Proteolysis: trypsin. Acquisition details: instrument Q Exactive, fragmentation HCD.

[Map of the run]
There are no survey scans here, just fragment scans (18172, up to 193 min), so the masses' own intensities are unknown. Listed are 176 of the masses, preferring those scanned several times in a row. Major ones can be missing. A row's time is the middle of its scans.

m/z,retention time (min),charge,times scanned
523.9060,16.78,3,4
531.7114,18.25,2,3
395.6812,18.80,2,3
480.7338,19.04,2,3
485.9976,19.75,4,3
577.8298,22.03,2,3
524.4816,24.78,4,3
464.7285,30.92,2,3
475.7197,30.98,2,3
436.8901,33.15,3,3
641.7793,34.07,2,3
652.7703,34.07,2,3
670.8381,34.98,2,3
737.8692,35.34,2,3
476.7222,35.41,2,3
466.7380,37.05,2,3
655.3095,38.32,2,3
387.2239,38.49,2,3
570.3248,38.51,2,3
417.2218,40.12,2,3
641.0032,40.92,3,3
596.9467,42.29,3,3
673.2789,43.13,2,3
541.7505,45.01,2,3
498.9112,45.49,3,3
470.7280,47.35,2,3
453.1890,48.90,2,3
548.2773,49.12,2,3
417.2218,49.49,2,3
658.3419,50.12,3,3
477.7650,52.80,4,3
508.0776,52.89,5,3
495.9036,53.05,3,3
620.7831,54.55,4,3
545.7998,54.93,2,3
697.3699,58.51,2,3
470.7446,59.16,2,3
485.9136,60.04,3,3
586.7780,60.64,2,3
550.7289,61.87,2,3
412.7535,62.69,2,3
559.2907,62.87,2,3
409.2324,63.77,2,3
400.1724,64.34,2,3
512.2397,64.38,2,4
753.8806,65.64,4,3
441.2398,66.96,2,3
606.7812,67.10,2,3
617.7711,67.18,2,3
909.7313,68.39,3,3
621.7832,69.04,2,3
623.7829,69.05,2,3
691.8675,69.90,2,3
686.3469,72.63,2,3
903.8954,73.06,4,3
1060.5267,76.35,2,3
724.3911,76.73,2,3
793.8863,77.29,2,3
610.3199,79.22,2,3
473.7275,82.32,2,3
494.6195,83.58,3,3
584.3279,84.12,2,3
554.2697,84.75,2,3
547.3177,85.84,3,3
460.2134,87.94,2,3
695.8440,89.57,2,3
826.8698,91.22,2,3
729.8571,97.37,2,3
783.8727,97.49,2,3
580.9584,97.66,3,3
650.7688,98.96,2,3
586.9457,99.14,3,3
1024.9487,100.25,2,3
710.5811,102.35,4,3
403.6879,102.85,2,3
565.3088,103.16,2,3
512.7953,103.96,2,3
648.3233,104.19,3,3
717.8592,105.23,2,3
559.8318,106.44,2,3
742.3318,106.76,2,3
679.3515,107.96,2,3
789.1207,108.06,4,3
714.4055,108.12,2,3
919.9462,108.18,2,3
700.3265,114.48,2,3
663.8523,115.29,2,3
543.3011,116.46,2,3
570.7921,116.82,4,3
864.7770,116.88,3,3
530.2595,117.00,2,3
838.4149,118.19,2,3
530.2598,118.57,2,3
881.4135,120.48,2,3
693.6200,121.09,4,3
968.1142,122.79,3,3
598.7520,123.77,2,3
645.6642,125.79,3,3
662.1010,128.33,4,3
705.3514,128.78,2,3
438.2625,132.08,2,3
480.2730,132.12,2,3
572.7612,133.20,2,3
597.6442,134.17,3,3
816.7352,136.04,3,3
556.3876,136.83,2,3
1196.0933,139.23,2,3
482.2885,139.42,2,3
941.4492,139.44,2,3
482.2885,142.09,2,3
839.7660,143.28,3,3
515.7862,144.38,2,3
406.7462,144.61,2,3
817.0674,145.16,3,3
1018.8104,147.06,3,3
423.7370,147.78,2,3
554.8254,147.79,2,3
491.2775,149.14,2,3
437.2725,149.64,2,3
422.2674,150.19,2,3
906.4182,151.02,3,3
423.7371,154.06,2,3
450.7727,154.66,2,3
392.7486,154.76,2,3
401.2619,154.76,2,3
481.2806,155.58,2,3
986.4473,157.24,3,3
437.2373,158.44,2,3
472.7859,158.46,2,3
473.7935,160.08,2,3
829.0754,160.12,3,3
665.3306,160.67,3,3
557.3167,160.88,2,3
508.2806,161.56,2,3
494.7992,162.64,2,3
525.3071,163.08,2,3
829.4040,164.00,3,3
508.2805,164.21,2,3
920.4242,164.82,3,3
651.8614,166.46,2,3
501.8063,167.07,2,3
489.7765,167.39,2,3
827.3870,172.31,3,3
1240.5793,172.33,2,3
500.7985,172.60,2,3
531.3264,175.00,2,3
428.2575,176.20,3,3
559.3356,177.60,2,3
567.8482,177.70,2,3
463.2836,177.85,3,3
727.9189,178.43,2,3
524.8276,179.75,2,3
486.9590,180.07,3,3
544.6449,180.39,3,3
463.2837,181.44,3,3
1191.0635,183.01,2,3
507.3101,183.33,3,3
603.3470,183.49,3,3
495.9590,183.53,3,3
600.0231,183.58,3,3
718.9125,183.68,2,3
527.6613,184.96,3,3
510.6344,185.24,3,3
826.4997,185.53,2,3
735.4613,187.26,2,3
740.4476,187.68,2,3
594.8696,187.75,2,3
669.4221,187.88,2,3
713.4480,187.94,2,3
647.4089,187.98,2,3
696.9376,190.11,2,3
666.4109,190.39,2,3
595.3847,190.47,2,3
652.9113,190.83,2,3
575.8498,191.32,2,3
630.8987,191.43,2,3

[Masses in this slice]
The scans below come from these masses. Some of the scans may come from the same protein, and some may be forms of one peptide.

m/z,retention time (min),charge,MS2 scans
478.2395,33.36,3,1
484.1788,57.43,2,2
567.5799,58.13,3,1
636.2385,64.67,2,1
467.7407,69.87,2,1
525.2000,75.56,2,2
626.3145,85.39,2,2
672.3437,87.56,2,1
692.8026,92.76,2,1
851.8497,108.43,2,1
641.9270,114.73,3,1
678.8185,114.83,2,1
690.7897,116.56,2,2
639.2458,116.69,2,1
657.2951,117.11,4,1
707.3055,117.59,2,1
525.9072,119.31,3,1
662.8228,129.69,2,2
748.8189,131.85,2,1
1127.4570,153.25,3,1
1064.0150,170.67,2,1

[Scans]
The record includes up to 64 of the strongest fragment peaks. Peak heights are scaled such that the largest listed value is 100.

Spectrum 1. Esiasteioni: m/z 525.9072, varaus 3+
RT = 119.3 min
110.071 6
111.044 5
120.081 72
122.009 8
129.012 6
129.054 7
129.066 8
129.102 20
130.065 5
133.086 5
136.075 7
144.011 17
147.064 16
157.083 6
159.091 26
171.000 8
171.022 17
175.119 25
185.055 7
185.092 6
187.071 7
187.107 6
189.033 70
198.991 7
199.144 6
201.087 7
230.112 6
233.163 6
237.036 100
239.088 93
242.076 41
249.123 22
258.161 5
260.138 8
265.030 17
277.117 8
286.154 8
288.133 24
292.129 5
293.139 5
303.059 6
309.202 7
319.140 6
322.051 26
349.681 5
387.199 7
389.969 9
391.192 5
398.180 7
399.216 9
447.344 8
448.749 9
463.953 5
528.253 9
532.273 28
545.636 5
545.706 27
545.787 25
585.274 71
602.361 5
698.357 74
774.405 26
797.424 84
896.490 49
Assigned peaks:
175.119,y1 +R
391.192,y3 +SE
528.253,y4 +H
585.274,y5 +G
293.139,y5++
698.357,y6 +L
349.681,y6++
797.424,y7 +V
399.216,y7++
896.490,y8 +V
448.749,y8++
265.030,b2 +DC[+45.9877]
322.051,b3 +G
286.154,y2-H2O
237.036,a2
129.066,int. GA
199.144,int. VV
230.112,int. GAT
260.138,int. TW-CO
288.133,int. TW
387.199,int. TWV
110.071,imm H
159.091,imm W
Sequences that fit:
* DC[+45.9877]GATWVVLGHSER	fairly confident

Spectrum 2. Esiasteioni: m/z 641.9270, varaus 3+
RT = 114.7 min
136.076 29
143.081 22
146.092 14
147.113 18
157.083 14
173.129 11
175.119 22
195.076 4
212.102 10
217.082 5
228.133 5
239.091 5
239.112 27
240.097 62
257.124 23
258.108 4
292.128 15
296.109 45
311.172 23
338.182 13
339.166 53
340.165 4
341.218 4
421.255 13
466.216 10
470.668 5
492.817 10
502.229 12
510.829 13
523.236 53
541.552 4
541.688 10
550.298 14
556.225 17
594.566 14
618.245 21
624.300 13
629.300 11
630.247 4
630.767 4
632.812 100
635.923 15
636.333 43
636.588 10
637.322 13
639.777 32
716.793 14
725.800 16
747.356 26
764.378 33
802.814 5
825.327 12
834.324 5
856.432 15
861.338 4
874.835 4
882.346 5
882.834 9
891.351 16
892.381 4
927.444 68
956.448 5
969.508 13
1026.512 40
Assigned peaks:
175.119,y1 +R
421.255,y3 +FV
550.298,y4 +E
956.448,y7 +NYE
725.800,y12++
556.225,y14+++ +TD
891.351,y15++ +D
594.566,y15+++
618.245,y16+++ +A
143.081,b2 +AA
258.108,b3 +D
716.793,y12-H2O++
825.327,y14-NH3++
882.346,y15-H2O++
882.834,y15-NH3++
240.097,b3-H2O
635.923,precursor-H2O+++
136.076,imm Y
Sequences that fit:
* AADTDGDGQVNYEEFVR with a calcium ion in place of two protons (+37.947 Da); the site is not settled	tentative

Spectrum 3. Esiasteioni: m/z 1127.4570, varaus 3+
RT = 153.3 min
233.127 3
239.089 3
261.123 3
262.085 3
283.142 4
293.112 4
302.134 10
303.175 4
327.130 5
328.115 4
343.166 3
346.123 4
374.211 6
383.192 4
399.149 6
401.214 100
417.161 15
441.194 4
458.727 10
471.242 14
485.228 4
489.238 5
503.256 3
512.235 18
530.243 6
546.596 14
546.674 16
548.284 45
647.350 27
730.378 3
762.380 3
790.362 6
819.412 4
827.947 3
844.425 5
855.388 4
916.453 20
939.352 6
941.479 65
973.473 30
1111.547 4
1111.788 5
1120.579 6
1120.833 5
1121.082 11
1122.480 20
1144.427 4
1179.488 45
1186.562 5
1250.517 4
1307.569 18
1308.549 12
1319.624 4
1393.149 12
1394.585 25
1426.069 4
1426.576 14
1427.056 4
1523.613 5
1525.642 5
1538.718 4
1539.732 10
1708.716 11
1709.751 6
Assigned peaks:
401.214,y3 +PER
548.284,y4 +F
647.350,y5 +V
762.380,y6 +D
819.412,y7 +G
916.453,y8 +P
458.727,y8++
973.473,y9 +G
1122.480,y10 +C[+45.9877]
1179.488,y11 +G
1250.517,y12 +A
1307.569,y13 +G
1394.585,y14 +S
1523.613,y15 +E
1708.716,y17 +GQ
1426.069,y27++
530.243,b5
790.362,b7 +PY
939.352,b8 +C[+45.9877]
441.194,b4-H2O
512.235,b5-H2O
233.127,int. PY-CO
261.123,int. PY
302.134,int. TEA
327.130,int. GPGD
328.115,int. DTE-H2O
346.123,int. DTE
417.161,int. DTEA
1426.576,y27++ isotope
Sequences that fit:
* LDTEAPYC[+45.9877]GPSSYNQGQESGAGC[+45.9877]GPGDVFPER	fairly confident

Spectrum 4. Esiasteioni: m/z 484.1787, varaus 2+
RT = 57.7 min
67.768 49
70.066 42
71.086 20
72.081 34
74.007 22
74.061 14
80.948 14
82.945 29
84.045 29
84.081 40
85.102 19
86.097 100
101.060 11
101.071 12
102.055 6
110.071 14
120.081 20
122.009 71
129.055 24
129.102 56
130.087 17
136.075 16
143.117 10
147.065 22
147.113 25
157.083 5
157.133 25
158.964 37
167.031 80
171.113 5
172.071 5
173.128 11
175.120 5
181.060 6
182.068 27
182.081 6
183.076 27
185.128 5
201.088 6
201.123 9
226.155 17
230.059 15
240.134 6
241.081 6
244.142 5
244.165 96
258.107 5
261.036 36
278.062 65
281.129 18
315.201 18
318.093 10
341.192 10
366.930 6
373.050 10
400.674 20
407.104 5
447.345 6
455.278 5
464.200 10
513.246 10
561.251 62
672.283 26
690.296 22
Assigned peaks:
147.113,y1 +K
244.165,y2 +P
315.201,y3 +A
464.200,y4 +C[+45.9877]
561.251,y5 +P
281.129,y5++
690.296,y6 +E
278.062,b2 +C[+45.9877]Q
407.104,b3 +E
129.102,y1-H2O
130.087,y1-NH3
226.155,y2-H2O
672.283,y6-H2O
400.674,y7-H2O++
261.036,b2-NH3
122.009,a1
318.093,int. PC[+45.9877]A
70.066,imm P
84.045,imm E-H2O
84.081,imm K-NH3
101.071,imm Q
102.055,imm E
Sequences that fit:
* C[+45.9877]QEPC[+45.9877]APK	fairly confident

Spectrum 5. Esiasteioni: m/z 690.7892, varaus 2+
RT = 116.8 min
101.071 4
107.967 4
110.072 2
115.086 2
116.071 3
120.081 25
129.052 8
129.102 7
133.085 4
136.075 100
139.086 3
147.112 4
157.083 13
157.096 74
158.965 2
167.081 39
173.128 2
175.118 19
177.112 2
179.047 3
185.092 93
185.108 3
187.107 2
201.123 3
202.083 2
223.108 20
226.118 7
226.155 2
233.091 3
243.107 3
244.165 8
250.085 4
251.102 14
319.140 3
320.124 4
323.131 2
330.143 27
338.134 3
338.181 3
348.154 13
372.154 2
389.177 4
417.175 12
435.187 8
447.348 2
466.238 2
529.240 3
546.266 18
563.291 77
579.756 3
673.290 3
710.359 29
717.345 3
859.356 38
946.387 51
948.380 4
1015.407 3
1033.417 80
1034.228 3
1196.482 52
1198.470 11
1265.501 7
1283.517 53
Assigned peaks:
175.118,y1 +R
338.181,y2 +Y
466.238,y3 +Q
563.291,y4 +P
710.359,y5 +F
859.356,y6 +C[+45.9877]
946.387,y7 +S
1033.417,y8 +S
1196.482,y9 +Y
1283.517,y10 +S
185.092,b2 +PS
348.154,b3 +Y
435.187,b4 +S
546.266,y4-NH3
1015.407,y8-H2O
1265.501,y10-H2O
167.081,b2-H2O
330.143,b3-H2O
417.175,b4-H2O
157.096,a2
223.108,int. SY-CO
226.118,int. PQ
233.091,int. SY-H2O
251.102,int. SY
320.124,int. SYS-H2O
338.134,int. SYS
389.177,int. PQY
101.071,imm Q
120.081,imm F
136.075,imm Y
Sequences that fit:
* PSYSSC[+45.9877]FPQYR	fairly confident

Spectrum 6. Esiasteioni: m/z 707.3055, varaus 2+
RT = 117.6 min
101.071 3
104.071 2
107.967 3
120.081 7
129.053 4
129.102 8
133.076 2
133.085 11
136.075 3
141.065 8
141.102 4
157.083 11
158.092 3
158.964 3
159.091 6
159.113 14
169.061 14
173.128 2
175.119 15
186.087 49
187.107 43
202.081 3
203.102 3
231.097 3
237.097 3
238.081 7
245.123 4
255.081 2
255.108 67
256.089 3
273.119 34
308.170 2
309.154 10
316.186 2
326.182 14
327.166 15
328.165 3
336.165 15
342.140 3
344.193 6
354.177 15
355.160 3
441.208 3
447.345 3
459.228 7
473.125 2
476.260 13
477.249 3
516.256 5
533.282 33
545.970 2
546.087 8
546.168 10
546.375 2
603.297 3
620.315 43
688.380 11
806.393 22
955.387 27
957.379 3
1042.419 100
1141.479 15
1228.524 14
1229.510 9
Assigned peaks:
175.119,y1 +R
476.260,y4 +PGF
533.282,y5 +G
620.315,y6 +S
806.393,y7 +W
955.387,y8 +C[+45.9877]
1042.419,y9 +S
1141.479,y10 +V
1228.524,y11 +S
186.087,b2 +AN
273.119,b3 +S
516.256,y5-NH3
169.061,b2-NH3
255.108,b3-H2O
256.089,b3-NH3
354.177,b4-H2O
355.160,b4-NH3
441.208,b5-H2O
158.092,a2
245.123,a3
159.113,int. SV-CO
187.107,int. SV
202.081,int. NS
120.081,imm F
159.091,imm W
Sequences that fit:
* ANSVSC[+45.9877]WSGPGFR	fairly confident

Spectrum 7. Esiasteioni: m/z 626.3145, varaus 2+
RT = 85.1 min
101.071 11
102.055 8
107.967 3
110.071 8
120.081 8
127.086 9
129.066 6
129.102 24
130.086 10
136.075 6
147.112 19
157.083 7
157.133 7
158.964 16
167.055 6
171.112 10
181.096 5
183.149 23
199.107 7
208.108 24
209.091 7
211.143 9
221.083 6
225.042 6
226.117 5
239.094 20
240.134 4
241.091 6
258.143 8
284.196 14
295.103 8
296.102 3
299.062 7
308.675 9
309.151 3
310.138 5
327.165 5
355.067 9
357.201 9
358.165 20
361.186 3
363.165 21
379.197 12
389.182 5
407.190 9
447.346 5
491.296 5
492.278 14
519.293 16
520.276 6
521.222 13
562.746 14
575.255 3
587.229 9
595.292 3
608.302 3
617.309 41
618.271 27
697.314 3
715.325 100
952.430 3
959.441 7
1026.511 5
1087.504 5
Assigned peaks:
147.112,y1 +K
521.222,y4 +PC[+45.9877]Q
618.271,y5 +P
715.325,y6 +P
358.165,y6++
1026.511,y9 +TPL
226.117,b2 +QP
327.165,b3 +T
129.102,y1-H2O
130.086,y1-NH3
258.143,y2-NH3
208.108,b2-H2O
209.091,b2-NH3
309.151,b3-H2O
310.138,b3-NH3
407.190,b4-NH3
519.293,b5-H2O
520.276,b5-NH3
959.441,b9-H2O
1087.504,b10-H2O
101.071,a1
617.309,precursor-H2O++
171.112,int. PT-CO
181.096,int. PT-H2O
183.149,int. PL-CO
199.107,int. PT
211.143,int. PL
Sequences that fit:
* QPTPLPPPC[+45.9877]QK	fairly confident

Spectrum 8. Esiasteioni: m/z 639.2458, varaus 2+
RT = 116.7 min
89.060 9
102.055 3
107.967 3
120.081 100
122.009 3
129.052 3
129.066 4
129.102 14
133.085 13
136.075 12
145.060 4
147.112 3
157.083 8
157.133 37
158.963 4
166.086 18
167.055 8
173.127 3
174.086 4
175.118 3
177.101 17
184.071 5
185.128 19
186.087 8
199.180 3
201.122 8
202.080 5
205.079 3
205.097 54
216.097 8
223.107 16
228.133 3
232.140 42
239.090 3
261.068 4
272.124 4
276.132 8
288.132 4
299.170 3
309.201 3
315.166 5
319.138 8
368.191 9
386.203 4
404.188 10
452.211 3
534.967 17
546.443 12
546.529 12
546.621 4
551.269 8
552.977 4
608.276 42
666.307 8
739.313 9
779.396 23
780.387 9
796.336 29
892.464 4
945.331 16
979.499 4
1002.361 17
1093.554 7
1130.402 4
Assigned peaks:
175.118,y1 +R
232.140,y2 +G
404.188,y4 +GD
608.276,y6 +GF
739.313,y7 +M
796.336,y8 +G
945.331,y9 +C[+45.9877]
1002.361,y10 +G
1130.402,y12 +GA
205.097,b2 +FG
276.132,b3 +A
177.101,a2
129.066,int. GA
186.087,int. GAG
120.081,imm F
Sequences that fit:
* FGAGC[+45.9877]GMGFGDGR	fairly confident

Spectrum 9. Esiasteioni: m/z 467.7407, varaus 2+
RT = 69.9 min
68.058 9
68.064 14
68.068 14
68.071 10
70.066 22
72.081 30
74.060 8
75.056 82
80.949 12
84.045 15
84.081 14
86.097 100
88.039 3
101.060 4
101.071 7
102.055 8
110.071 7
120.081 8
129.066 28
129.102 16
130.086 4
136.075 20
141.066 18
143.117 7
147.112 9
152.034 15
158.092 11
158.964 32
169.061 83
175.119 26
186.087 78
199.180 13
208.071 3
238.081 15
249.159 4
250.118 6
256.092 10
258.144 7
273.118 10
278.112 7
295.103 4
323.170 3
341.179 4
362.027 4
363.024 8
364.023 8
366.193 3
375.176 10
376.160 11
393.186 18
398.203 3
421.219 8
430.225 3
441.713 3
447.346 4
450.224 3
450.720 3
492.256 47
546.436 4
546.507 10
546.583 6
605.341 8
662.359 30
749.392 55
Assigned peaks:
175.119,y1 +R
393.186,y2 +W(+31.99)
492.256,y3 +V
605.341,y4 +L
662.359,y5 +G
749.392,y6 +S
186.087,b2 +GQ
273.118,b3 +S
375.176,y2-H2O
376.160,y2-NH3
323.170,y5-NH3++
366.193,y6-H2O++
430.225,y7-H2O++
169.061,b2-NH3
256.092,b3-NH3
158.092,a2
258.144,int. SGL
72.081,imm V
84.045,imm Q-NH3
86.097,imm L/I
101.071,imm Q
Sequences that fit:
* GQSGLVW(+31.99)R	fairly confident

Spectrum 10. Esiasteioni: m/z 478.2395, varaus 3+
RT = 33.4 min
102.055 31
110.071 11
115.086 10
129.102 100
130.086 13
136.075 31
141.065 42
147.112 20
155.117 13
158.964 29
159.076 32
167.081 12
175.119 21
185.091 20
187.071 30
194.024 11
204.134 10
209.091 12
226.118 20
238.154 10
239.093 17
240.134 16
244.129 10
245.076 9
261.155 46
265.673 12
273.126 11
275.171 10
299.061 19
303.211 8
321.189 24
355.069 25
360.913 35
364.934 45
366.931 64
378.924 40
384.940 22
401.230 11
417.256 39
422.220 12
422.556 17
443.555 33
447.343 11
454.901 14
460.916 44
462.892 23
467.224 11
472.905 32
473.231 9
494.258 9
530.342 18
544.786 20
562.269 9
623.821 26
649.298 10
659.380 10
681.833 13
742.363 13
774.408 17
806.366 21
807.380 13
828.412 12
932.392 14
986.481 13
Assigned peaks:
147.112,y1 +K
261.155,y2 +N
417.256,y3 +R
530.342,y4 +L
265.673,y4++
659.380,y5 +E
129.102,y1-H2O
130.086,y1-NH3
244.129,y2-NH3
321.189,y5-H2O++
102.055,imm E
Sequences that fit:
* (-17.03)-QNKMMTGELRNK	fairly confident

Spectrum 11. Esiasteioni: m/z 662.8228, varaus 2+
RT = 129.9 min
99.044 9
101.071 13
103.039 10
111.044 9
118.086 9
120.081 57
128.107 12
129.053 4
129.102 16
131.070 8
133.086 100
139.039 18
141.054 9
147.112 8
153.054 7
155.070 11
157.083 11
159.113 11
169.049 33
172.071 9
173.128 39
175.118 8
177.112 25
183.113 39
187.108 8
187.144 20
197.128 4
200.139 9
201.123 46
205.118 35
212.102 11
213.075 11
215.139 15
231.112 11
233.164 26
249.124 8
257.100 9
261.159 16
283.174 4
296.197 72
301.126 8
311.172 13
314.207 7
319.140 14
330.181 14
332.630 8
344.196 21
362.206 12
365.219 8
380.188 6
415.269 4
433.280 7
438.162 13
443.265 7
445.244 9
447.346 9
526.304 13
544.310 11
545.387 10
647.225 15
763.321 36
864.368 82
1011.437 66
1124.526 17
Assigned peaks:
175.118,y1 +R
438.162,y3 +NC[+45.9877]
332.630,y5++ +PE
763.321,y6 +V
864.368,y7 +T
1011.437,y8 +F
1124.526,y9 +I
201.123,b2 +VT
314.207,b3 +I
647.225,y5-NH3
183.113,b2-H2O
296.197,b3-H2O
443.265,b4-H2O
544.310,b5-H2O
173.128,a2
187.144,int. TI-CO
197.128,int. VP
215.139,int. TI
231.112,int. FT-H2O
233.164,int. IF-CO
249.124,int. FT
261.159,int. IF
344.196,int. TIF-H2O
362.206,int. TIF
445.244,int. FTVP
120.081,imm F
Sequences that fit:
* VTIFTVPENC[+45.9877]R	fairly confident

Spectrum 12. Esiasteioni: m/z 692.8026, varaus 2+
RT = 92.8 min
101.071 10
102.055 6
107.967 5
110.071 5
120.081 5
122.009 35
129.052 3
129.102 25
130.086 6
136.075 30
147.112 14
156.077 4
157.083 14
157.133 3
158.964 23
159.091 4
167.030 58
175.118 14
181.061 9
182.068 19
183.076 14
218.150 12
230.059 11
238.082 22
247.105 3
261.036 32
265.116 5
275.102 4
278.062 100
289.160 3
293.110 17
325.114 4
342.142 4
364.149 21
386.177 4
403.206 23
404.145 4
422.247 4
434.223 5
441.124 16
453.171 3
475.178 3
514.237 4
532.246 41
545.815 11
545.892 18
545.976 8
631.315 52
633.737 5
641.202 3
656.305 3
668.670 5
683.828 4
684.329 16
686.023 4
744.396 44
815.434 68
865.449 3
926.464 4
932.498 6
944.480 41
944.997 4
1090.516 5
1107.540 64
Assigned peaks:
175.118,y1 +R
289.160,y2 +N
403.206,y3 +N
532.246,y4 +E
631.315,y5 +V
744.396,y6 +L
815.434,y7 +A
944.480,y8 +E
1107.540,y9 +Y
278.062,b2 +C[+45.9877]Q
441.124,b3 +Y
641.202,b5 +EA
386.177,y3-NH3
514.237,y4-H2O
926.464,y8-H2O
1090.516,y9-NH3
261.036,b2-NH3
122.009,a1
265.116,int. YE-CO
275.102,int. YE-H2O
293.110,int. YE
364.149,int. YEA
101.071,imm Q
102.055,imm E
136.075,imm Y
Sequences that fit:
* C[+45.9877]QYEALVENNR	fairly confident

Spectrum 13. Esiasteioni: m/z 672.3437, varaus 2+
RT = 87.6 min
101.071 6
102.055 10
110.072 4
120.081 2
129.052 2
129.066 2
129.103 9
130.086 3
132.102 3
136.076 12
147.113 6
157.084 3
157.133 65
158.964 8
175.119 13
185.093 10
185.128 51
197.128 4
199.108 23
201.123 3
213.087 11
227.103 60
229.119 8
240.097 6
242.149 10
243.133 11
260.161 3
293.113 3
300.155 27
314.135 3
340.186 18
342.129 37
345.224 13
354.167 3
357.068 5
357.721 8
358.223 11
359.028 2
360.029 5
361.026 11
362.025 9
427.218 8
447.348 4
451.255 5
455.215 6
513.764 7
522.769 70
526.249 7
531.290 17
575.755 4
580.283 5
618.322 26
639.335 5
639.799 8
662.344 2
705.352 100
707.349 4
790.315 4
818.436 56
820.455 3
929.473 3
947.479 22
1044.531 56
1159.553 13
Assigned peaks:
175.119,y1 +R
345.224,y3 +GL
531.290,y5 +GE
618.322,y6 +S
705.352,y7 +S
818.436,y8 +I
947.479,y9 +E
1044.531,y10 +P
522.769,y10++
1159.553,y11 +D
580.283,y11++
185.128,b2 +AL
300.155,b3 +D
526.249,b5 +PE
639.335,b6 +I
929.473,y9-H2O
513.764,y10-H2O++
157.133,a2
185.093,int. DP-CO
199.108,int. PE-CO
201.123,int. IS
213.087,int. DP
227.103,int. PE
229.119,int. LD
243.133,int. EI
340.186,int. PEI
342.129,int. DPE
427.218,int. PEIS
455.215,int. LDPE
102.055,imm E
Sequences that fit:
* ALDPEISSGEGLR	confident

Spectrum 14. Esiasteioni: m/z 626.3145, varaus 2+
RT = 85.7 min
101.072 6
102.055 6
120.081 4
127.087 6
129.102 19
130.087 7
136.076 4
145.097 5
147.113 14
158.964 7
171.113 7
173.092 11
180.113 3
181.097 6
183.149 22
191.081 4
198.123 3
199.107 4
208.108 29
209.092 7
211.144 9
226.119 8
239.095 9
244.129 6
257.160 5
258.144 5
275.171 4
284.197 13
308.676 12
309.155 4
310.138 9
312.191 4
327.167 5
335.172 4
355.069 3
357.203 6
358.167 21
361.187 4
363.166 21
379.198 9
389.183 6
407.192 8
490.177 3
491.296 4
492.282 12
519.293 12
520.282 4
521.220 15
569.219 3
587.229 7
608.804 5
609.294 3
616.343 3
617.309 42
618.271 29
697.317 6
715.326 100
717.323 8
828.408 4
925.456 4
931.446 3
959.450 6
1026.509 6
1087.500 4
The same precursor as scan 7. Shared peaks include scan 7's b2, b3, y1, y4, y5, y6, y6++ and y9.
Assigned peaks:
147.113,y1 +K
275.171,y2 +Q
521.220,y4 +PC[+45.9877]
618.271,y5 +P
715.326,y6 +P
358.167,y6++
828.408,y7 +L
925.456,y8 +P
1026.509,y9 +T
226.119,b2 +QP
327.167,b3 +T
129.102,y1-H2O
130.087,y1-NH3
257.160,y2-H2O
258.144,y2-NH3
208.108,b2-H2O
209.092,b2-NH3
309.155,b3-H2O
310.138,b3-NH3
407.192,b4-NH3
519.293,b5-H2O
616.343,b6-H2O
959.450,b9-H2O
1087.500,b10-H2O
101.072,a1
198.123,a2
617.309,precursor-H2O++
171.113,int. PT-CO
181.097,int. PT-H2O
183.149,int. PL-CO
199.107,int. PT
211.144,int. PL
312.191,int. TPL
569.219,int. PPPC[+45.9877]Q
Sequences that fit:
* QPTPLPPPC[+45.9877]QK	fairly confident

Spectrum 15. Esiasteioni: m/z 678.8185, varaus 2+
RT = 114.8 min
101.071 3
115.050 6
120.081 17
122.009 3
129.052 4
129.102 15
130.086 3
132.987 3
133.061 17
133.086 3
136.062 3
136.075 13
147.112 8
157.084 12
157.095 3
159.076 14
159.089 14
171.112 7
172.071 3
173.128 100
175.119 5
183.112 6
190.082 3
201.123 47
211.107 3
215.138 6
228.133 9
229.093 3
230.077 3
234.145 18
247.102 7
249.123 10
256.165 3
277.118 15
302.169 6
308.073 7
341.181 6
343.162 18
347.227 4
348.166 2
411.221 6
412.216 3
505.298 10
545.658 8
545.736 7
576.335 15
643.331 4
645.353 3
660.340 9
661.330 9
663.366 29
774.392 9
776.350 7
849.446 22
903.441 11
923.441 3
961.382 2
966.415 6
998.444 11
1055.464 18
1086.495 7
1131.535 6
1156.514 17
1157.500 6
Assigned peaks:
147.112,y1 +K
234.145,y2 +S
347.227,y3 +I
505.298,y5 +GT
576.335,y6 +A
663.366,y7 +S
849.446,y8 +W
998.444,y9 +C[+45.9877]
1055.464,y10 +G
1156.514,y11 +T
201.123,b2 +SL
302.169,b3 +T
129.102,y1-H2O
130.086,y1-NH3
645.353,y7-H2O
183.112,b2-H2O
341.181,b4-H2O
173.128,a2
159.076,int. TG
215.138,int. LT
308.073,int. TGC[+45.9877]
159.089,imm W
Sequences that fit:
* SLTGC[+45.9877]WSAGTISK	fairly confident

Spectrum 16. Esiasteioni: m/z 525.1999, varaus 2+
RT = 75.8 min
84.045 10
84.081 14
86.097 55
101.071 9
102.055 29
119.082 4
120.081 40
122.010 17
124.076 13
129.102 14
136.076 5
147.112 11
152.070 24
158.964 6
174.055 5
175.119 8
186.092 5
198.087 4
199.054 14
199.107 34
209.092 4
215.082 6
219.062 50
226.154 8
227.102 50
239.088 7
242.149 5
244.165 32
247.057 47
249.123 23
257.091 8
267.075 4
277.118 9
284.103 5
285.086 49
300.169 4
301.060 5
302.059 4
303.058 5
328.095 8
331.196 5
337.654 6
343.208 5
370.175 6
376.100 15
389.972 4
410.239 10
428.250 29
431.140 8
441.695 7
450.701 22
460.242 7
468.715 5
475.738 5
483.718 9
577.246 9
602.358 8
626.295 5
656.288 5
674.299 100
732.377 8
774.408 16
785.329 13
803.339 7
Assigned peaks:
147.112,y1 +K
244.165,y2 +P
331.196,y3 +S
428.250,y4 +P
577.246,y5 +C[+45.9877]
674.299,y6 +P
337.654,y6++
803.339,y7 +E
450.701,y8++ +P
247.057,b2 +C[+45.9877]P
376.100,b3 +E
129.102,y1-H2O
226.154,y2-H2O
410.239,y4-H2O
656.288,y6-H2O
785.329,y7-H2O
441.695,y8-H2O++
122.010,a1
219.062,a2
431.140,int. PC[+45.9877]PS
84.045,imm E-H2O
84.081,imm K-NH3
102.055,imm E
Sequences that fit:
* C[+45.9877]PEPC[+45.9877]PSPK	fairly confident

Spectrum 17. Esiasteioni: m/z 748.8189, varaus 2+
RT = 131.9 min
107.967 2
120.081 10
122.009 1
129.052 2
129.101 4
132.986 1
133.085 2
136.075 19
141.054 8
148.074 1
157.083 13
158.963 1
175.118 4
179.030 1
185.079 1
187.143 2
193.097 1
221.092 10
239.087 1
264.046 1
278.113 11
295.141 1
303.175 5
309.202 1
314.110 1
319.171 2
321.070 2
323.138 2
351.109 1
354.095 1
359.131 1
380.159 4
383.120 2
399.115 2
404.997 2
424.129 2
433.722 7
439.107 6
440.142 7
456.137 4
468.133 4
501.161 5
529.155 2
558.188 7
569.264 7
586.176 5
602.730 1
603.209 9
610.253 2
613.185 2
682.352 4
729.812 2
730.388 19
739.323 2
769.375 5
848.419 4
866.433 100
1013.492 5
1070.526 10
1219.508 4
Assigned peaks:
175.118,y1 +R
319.171,y3 +GS
569.264,y5 +SY
682.352,y6 +L
769.375,y7 +S
866.433,y8 +P
433.722,y8++
1013.492,y9 +F
1070.526,y10 +G
1219.508,y11 +C[+45.9877]
610.253,y11++
221.092,b2 +YG
278.113,b3 +G
848.419,y8-H2O
613.185,b6-H2O
193.097,a2
264.046,int. GGC[+45.9877]
321.070,int. GGC[+45.9877]G
354.095,int. C[+45.9877]GF
120.081,imm F
136.075,imm Y
Sequences that fit:
* YGGC[+45.9877]GFPSLSYGSR	fairly confident

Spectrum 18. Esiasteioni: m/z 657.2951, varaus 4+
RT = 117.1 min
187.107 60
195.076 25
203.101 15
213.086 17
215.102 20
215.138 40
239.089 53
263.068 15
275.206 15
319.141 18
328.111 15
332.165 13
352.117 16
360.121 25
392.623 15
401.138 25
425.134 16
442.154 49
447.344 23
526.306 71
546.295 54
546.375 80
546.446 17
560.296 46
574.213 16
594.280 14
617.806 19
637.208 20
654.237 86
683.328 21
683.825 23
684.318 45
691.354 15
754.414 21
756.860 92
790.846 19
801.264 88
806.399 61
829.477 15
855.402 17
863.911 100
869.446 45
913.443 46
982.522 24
Assigned peaks:
275.206,y2 +KK
526.306,y4 +HN
754.414,y6 +ID
869.446,y7 +D
982.522,y8 +L
560.296,y9++ +H
617.806,y10++ +D
683.328,y11++ +M
756.860,y12++ +F
806.399,y13++ +V
863.911,y14++ +D
913.443,y15++ +V
442.154,b4
654.237,b6 +PD
801.264,b7 +M(+15.99)
855.402,y14-NH3++
195.076,b2-NH3
425.134,b4-NH3
637.208,b6-NH3
187.107,int. VD-CO
213.086,int. PD
215.102,int. VD
263.068,int. DM(+15.99)
328.111,int. PDD
360.121,int. PDM(+15.99)
574.213,int. PDM(+15.99)VD
683.825,y11++ isotope
Sequences that fit:
* NPDDPDM(+15.99)VDVFMDHLDIDHNKK	confident

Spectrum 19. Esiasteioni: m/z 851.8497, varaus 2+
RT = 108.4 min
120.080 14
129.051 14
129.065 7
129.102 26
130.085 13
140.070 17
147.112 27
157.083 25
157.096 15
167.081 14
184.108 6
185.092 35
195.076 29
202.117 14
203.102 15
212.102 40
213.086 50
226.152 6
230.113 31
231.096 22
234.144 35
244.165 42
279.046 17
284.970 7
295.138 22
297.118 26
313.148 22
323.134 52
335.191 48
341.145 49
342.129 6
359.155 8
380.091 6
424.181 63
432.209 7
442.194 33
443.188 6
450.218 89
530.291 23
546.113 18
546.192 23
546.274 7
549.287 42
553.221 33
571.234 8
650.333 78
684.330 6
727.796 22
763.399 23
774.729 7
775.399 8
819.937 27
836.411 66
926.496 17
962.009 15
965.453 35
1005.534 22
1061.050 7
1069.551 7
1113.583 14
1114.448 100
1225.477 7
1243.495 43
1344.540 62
Assigned peaks:
147.112,y1 +K
234.144,y2 +S
335.191,y3 +T
450.218,y4 +D
549.287,y5 +V
650.333,y6 +T
836.411,y7 +W
965.453,y8 +E
1114.448,y9 +C[+45.9877]
1243.495,y10 +E
1344.540,y11 +T
231.096,b2 +ET
359.155,b3 +Q
129.102,y1-H2O
130.085,y1-NH3
432.209,y4-H2O
1225.477,y10-H2O
727.796,y12-H2O++
213.086,b2-H2O
341.145,b3-H2O
342.129,b3-NH3
442.194,b4-H2O
571.234,b5-H2O
203.102,a2
202.117,int. TQ-CO
212.102,int. TQ-H2O
230.113,int. TQ
279.046,int. EC[+45.9877]
380.091,int. TEC[+45.9877]
Sequences that fit:
* ETQTEC[+45.9877]EWTVDTSK	fairly confident

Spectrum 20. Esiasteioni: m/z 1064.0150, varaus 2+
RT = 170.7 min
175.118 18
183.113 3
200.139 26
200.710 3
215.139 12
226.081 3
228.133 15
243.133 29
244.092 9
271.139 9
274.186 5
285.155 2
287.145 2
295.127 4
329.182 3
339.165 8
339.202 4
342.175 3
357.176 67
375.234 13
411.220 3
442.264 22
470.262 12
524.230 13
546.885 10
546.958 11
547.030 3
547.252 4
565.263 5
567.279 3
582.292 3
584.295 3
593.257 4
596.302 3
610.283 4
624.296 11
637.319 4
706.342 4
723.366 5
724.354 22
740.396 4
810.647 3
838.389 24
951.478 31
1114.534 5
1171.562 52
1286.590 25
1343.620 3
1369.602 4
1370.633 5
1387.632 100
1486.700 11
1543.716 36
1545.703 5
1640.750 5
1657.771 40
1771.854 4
Assigned peaks:
175.118,y1 +R
274.186,y2 +V
375.234,y3 +T
524.230,y4 +C[+45.9877]
637.319,y5 +L
724.354,y6 +S
838.389,y7 +N
951.478,y8 +L
1114.534,y9 +Y
1171.562,y10 +G
1286.590,y11 +D
1387.632,y12 +T
1486.700,y13 +V
1543.716,y14 +G
1657.771,y15 +N
243.133,b2 +LE
357.176,b3 +N
470.262,b4 +I
584.295,b5 +N
740.396,b7 +GV
706.342,y6-H2O
1369.602,y12-H2O
1640.750,y15-NH3
339.165,b3-H2O
567.279,b5-NH3
624.296,b6-NH3
723.366,b7-NH3
215.139,a2
329.182,a3
442.264,a4
200.139,int. NI-CO
226.081,int. EN-H2O
228.133,int. NI
244.092,int. EN
271.139,int. NGV
285.155,int. ING
342.175,int. NIN
Sequences that fit:
* LENINGVTDGYLNSLC[+45.9877]TVR	fairly confident

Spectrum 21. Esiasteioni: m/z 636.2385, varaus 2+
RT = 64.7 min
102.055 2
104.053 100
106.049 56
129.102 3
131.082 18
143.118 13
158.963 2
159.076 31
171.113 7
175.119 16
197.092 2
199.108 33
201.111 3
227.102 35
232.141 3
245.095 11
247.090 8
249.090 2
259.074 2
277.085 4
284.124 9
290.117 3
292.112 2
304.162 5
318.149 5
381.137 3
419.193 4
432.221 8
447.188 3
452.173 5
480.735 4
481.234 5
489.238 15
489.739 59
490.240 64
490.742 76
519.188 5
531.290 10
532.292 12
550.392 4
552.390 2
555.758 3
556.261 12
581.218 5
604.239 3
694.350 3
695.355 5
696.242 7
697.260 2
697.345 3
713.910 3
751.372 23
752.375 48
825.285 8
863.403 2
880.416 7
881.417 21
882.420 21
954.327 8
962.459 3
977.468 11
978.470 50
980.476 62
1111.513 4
Assigned peaks:
175.119,y1 +R
232.141,y2 +G
381.137,y3 +C[+45.9877]
452.173,y4 +A
581.218,y5 +E
696.242,y6 +D
825.285,y7 +E
954.327,y8 +E
171.113,b2 +GI
318.149,b3 +M[+15.9949]
447.188,b4 +E
143.118,a2
419.193,a4
604.239,precursor-CH4SO++
102.055,imm E
104.053,imm M
Sequences that fit:
* GIM[+15.9949]EEDEAC[+45.9877]GR	fairly confident

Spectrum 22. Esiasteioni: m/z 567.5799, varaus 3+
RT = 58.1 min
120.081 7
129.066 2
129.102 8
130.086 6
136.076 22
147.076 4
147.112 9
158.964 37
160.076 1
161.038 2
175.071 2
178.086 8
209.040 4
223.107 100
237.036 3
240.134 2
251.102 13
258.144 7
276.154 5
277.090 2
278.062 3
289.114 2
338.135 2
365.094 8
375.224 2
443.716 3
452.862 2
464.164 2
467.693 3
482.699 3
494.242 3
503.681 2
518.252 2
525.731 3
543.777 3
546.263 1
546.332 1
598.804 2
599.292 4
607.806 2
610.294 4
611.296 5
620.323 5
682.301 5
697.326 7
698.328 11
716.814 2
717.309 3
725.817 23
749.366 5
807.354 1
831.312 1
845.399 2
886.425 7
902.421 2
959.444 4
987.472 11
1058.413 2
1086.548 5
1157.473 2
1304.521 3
Assigned peaks:
147.112,y1 +K
276.154,y2 +E
375.224,y3 +V
620.323,y6 +GST
749.366,y7 +E
886.425,y8 +H
443.716,y8++
987.472,y9 +T
494.242,y9++
1086.548,y10 +V
543.777,y10++
607.806,y11++ +Q
682.301,y12++ +C[+45.9877]
725.817,y13++ +S
807.354,y14++ +Y
251.102,b2 +SY
338.135,b3 +S
129.102,y1-H2O
130.086,y1-NH3
258.144,y2-H2O
598.804,y11-H2O++
599.292,y11-NH3++
716.814,y13-H2O++
717.309,y13-NH3++
223.107,a2
209.040,int. SC[+45.9877]-CO
237.036,int. SC[+45.9877]
278.062,int. C[+45.9877]Q
365.094,int. SC[+45.9877]Q
464.164,int. SC[+45.9877]QV
136.076,imm Y
Sequences that fit:
* SYSC[+45.9877]QVTHEGSTVEK	fairly confident

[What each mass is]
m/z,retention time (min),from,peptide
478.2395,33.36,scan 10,(-17.03)-QNKMMTGELRNK
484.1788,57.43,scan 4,C[+45.9877]QEPC[+45.9877]APK
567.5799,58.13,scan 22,SYSC[+45.9877]QVTHEGSTVEK
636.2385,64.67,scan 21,GIM[+15.9949]EEDEAC[+45.9877]GR
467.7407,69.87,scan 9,GQSGLVW(+31.99)R
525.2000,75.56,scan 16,C[+45.9877]PEPC[+45.9877]PSPK
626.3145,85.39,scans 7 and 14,QPTPLPPPC[+45.9877]QK
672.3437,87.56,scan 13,ALDPEISSGEGLR
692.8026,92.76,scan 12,C[+45.9877]QYEALVENNR
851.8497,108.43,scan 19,ETQTEC[+45.9877]EWTVDTSK
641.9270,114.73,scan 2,AADTDGDGQVNYEEFVR with a calcium ion in place of two protons (+37.947 Da); the site is not settled (only a guess)
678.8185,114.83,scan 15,SLTGC[+45.9877]WSAGTISK
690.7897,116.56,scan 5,PSYSSC[+45.9877]FPQYR
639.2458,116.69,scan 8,FGAGC[+45.9877]GMGFGDGR
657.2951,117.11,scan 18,NPDDPDM(+15.99)VDVFMDHLDIDHNKK
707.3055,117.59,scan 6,ANSVSC[+45.9877]WSGPGFR
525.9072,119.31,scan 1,DC[+45.9877]GATWVVLGHSER
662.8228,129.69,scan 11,VTIFTVPENC[+45.9877]R
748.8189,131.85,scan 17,YGGC[+45.9877]GFPSLSYGSR
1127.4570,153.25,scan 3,LDTEAPYC[+45.9877]GPSSYNQGQESGAGC[+45.9877]GPGDVFPER
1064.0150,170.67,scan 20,LENINGVTDGYLNSLC[+45.9877]TVR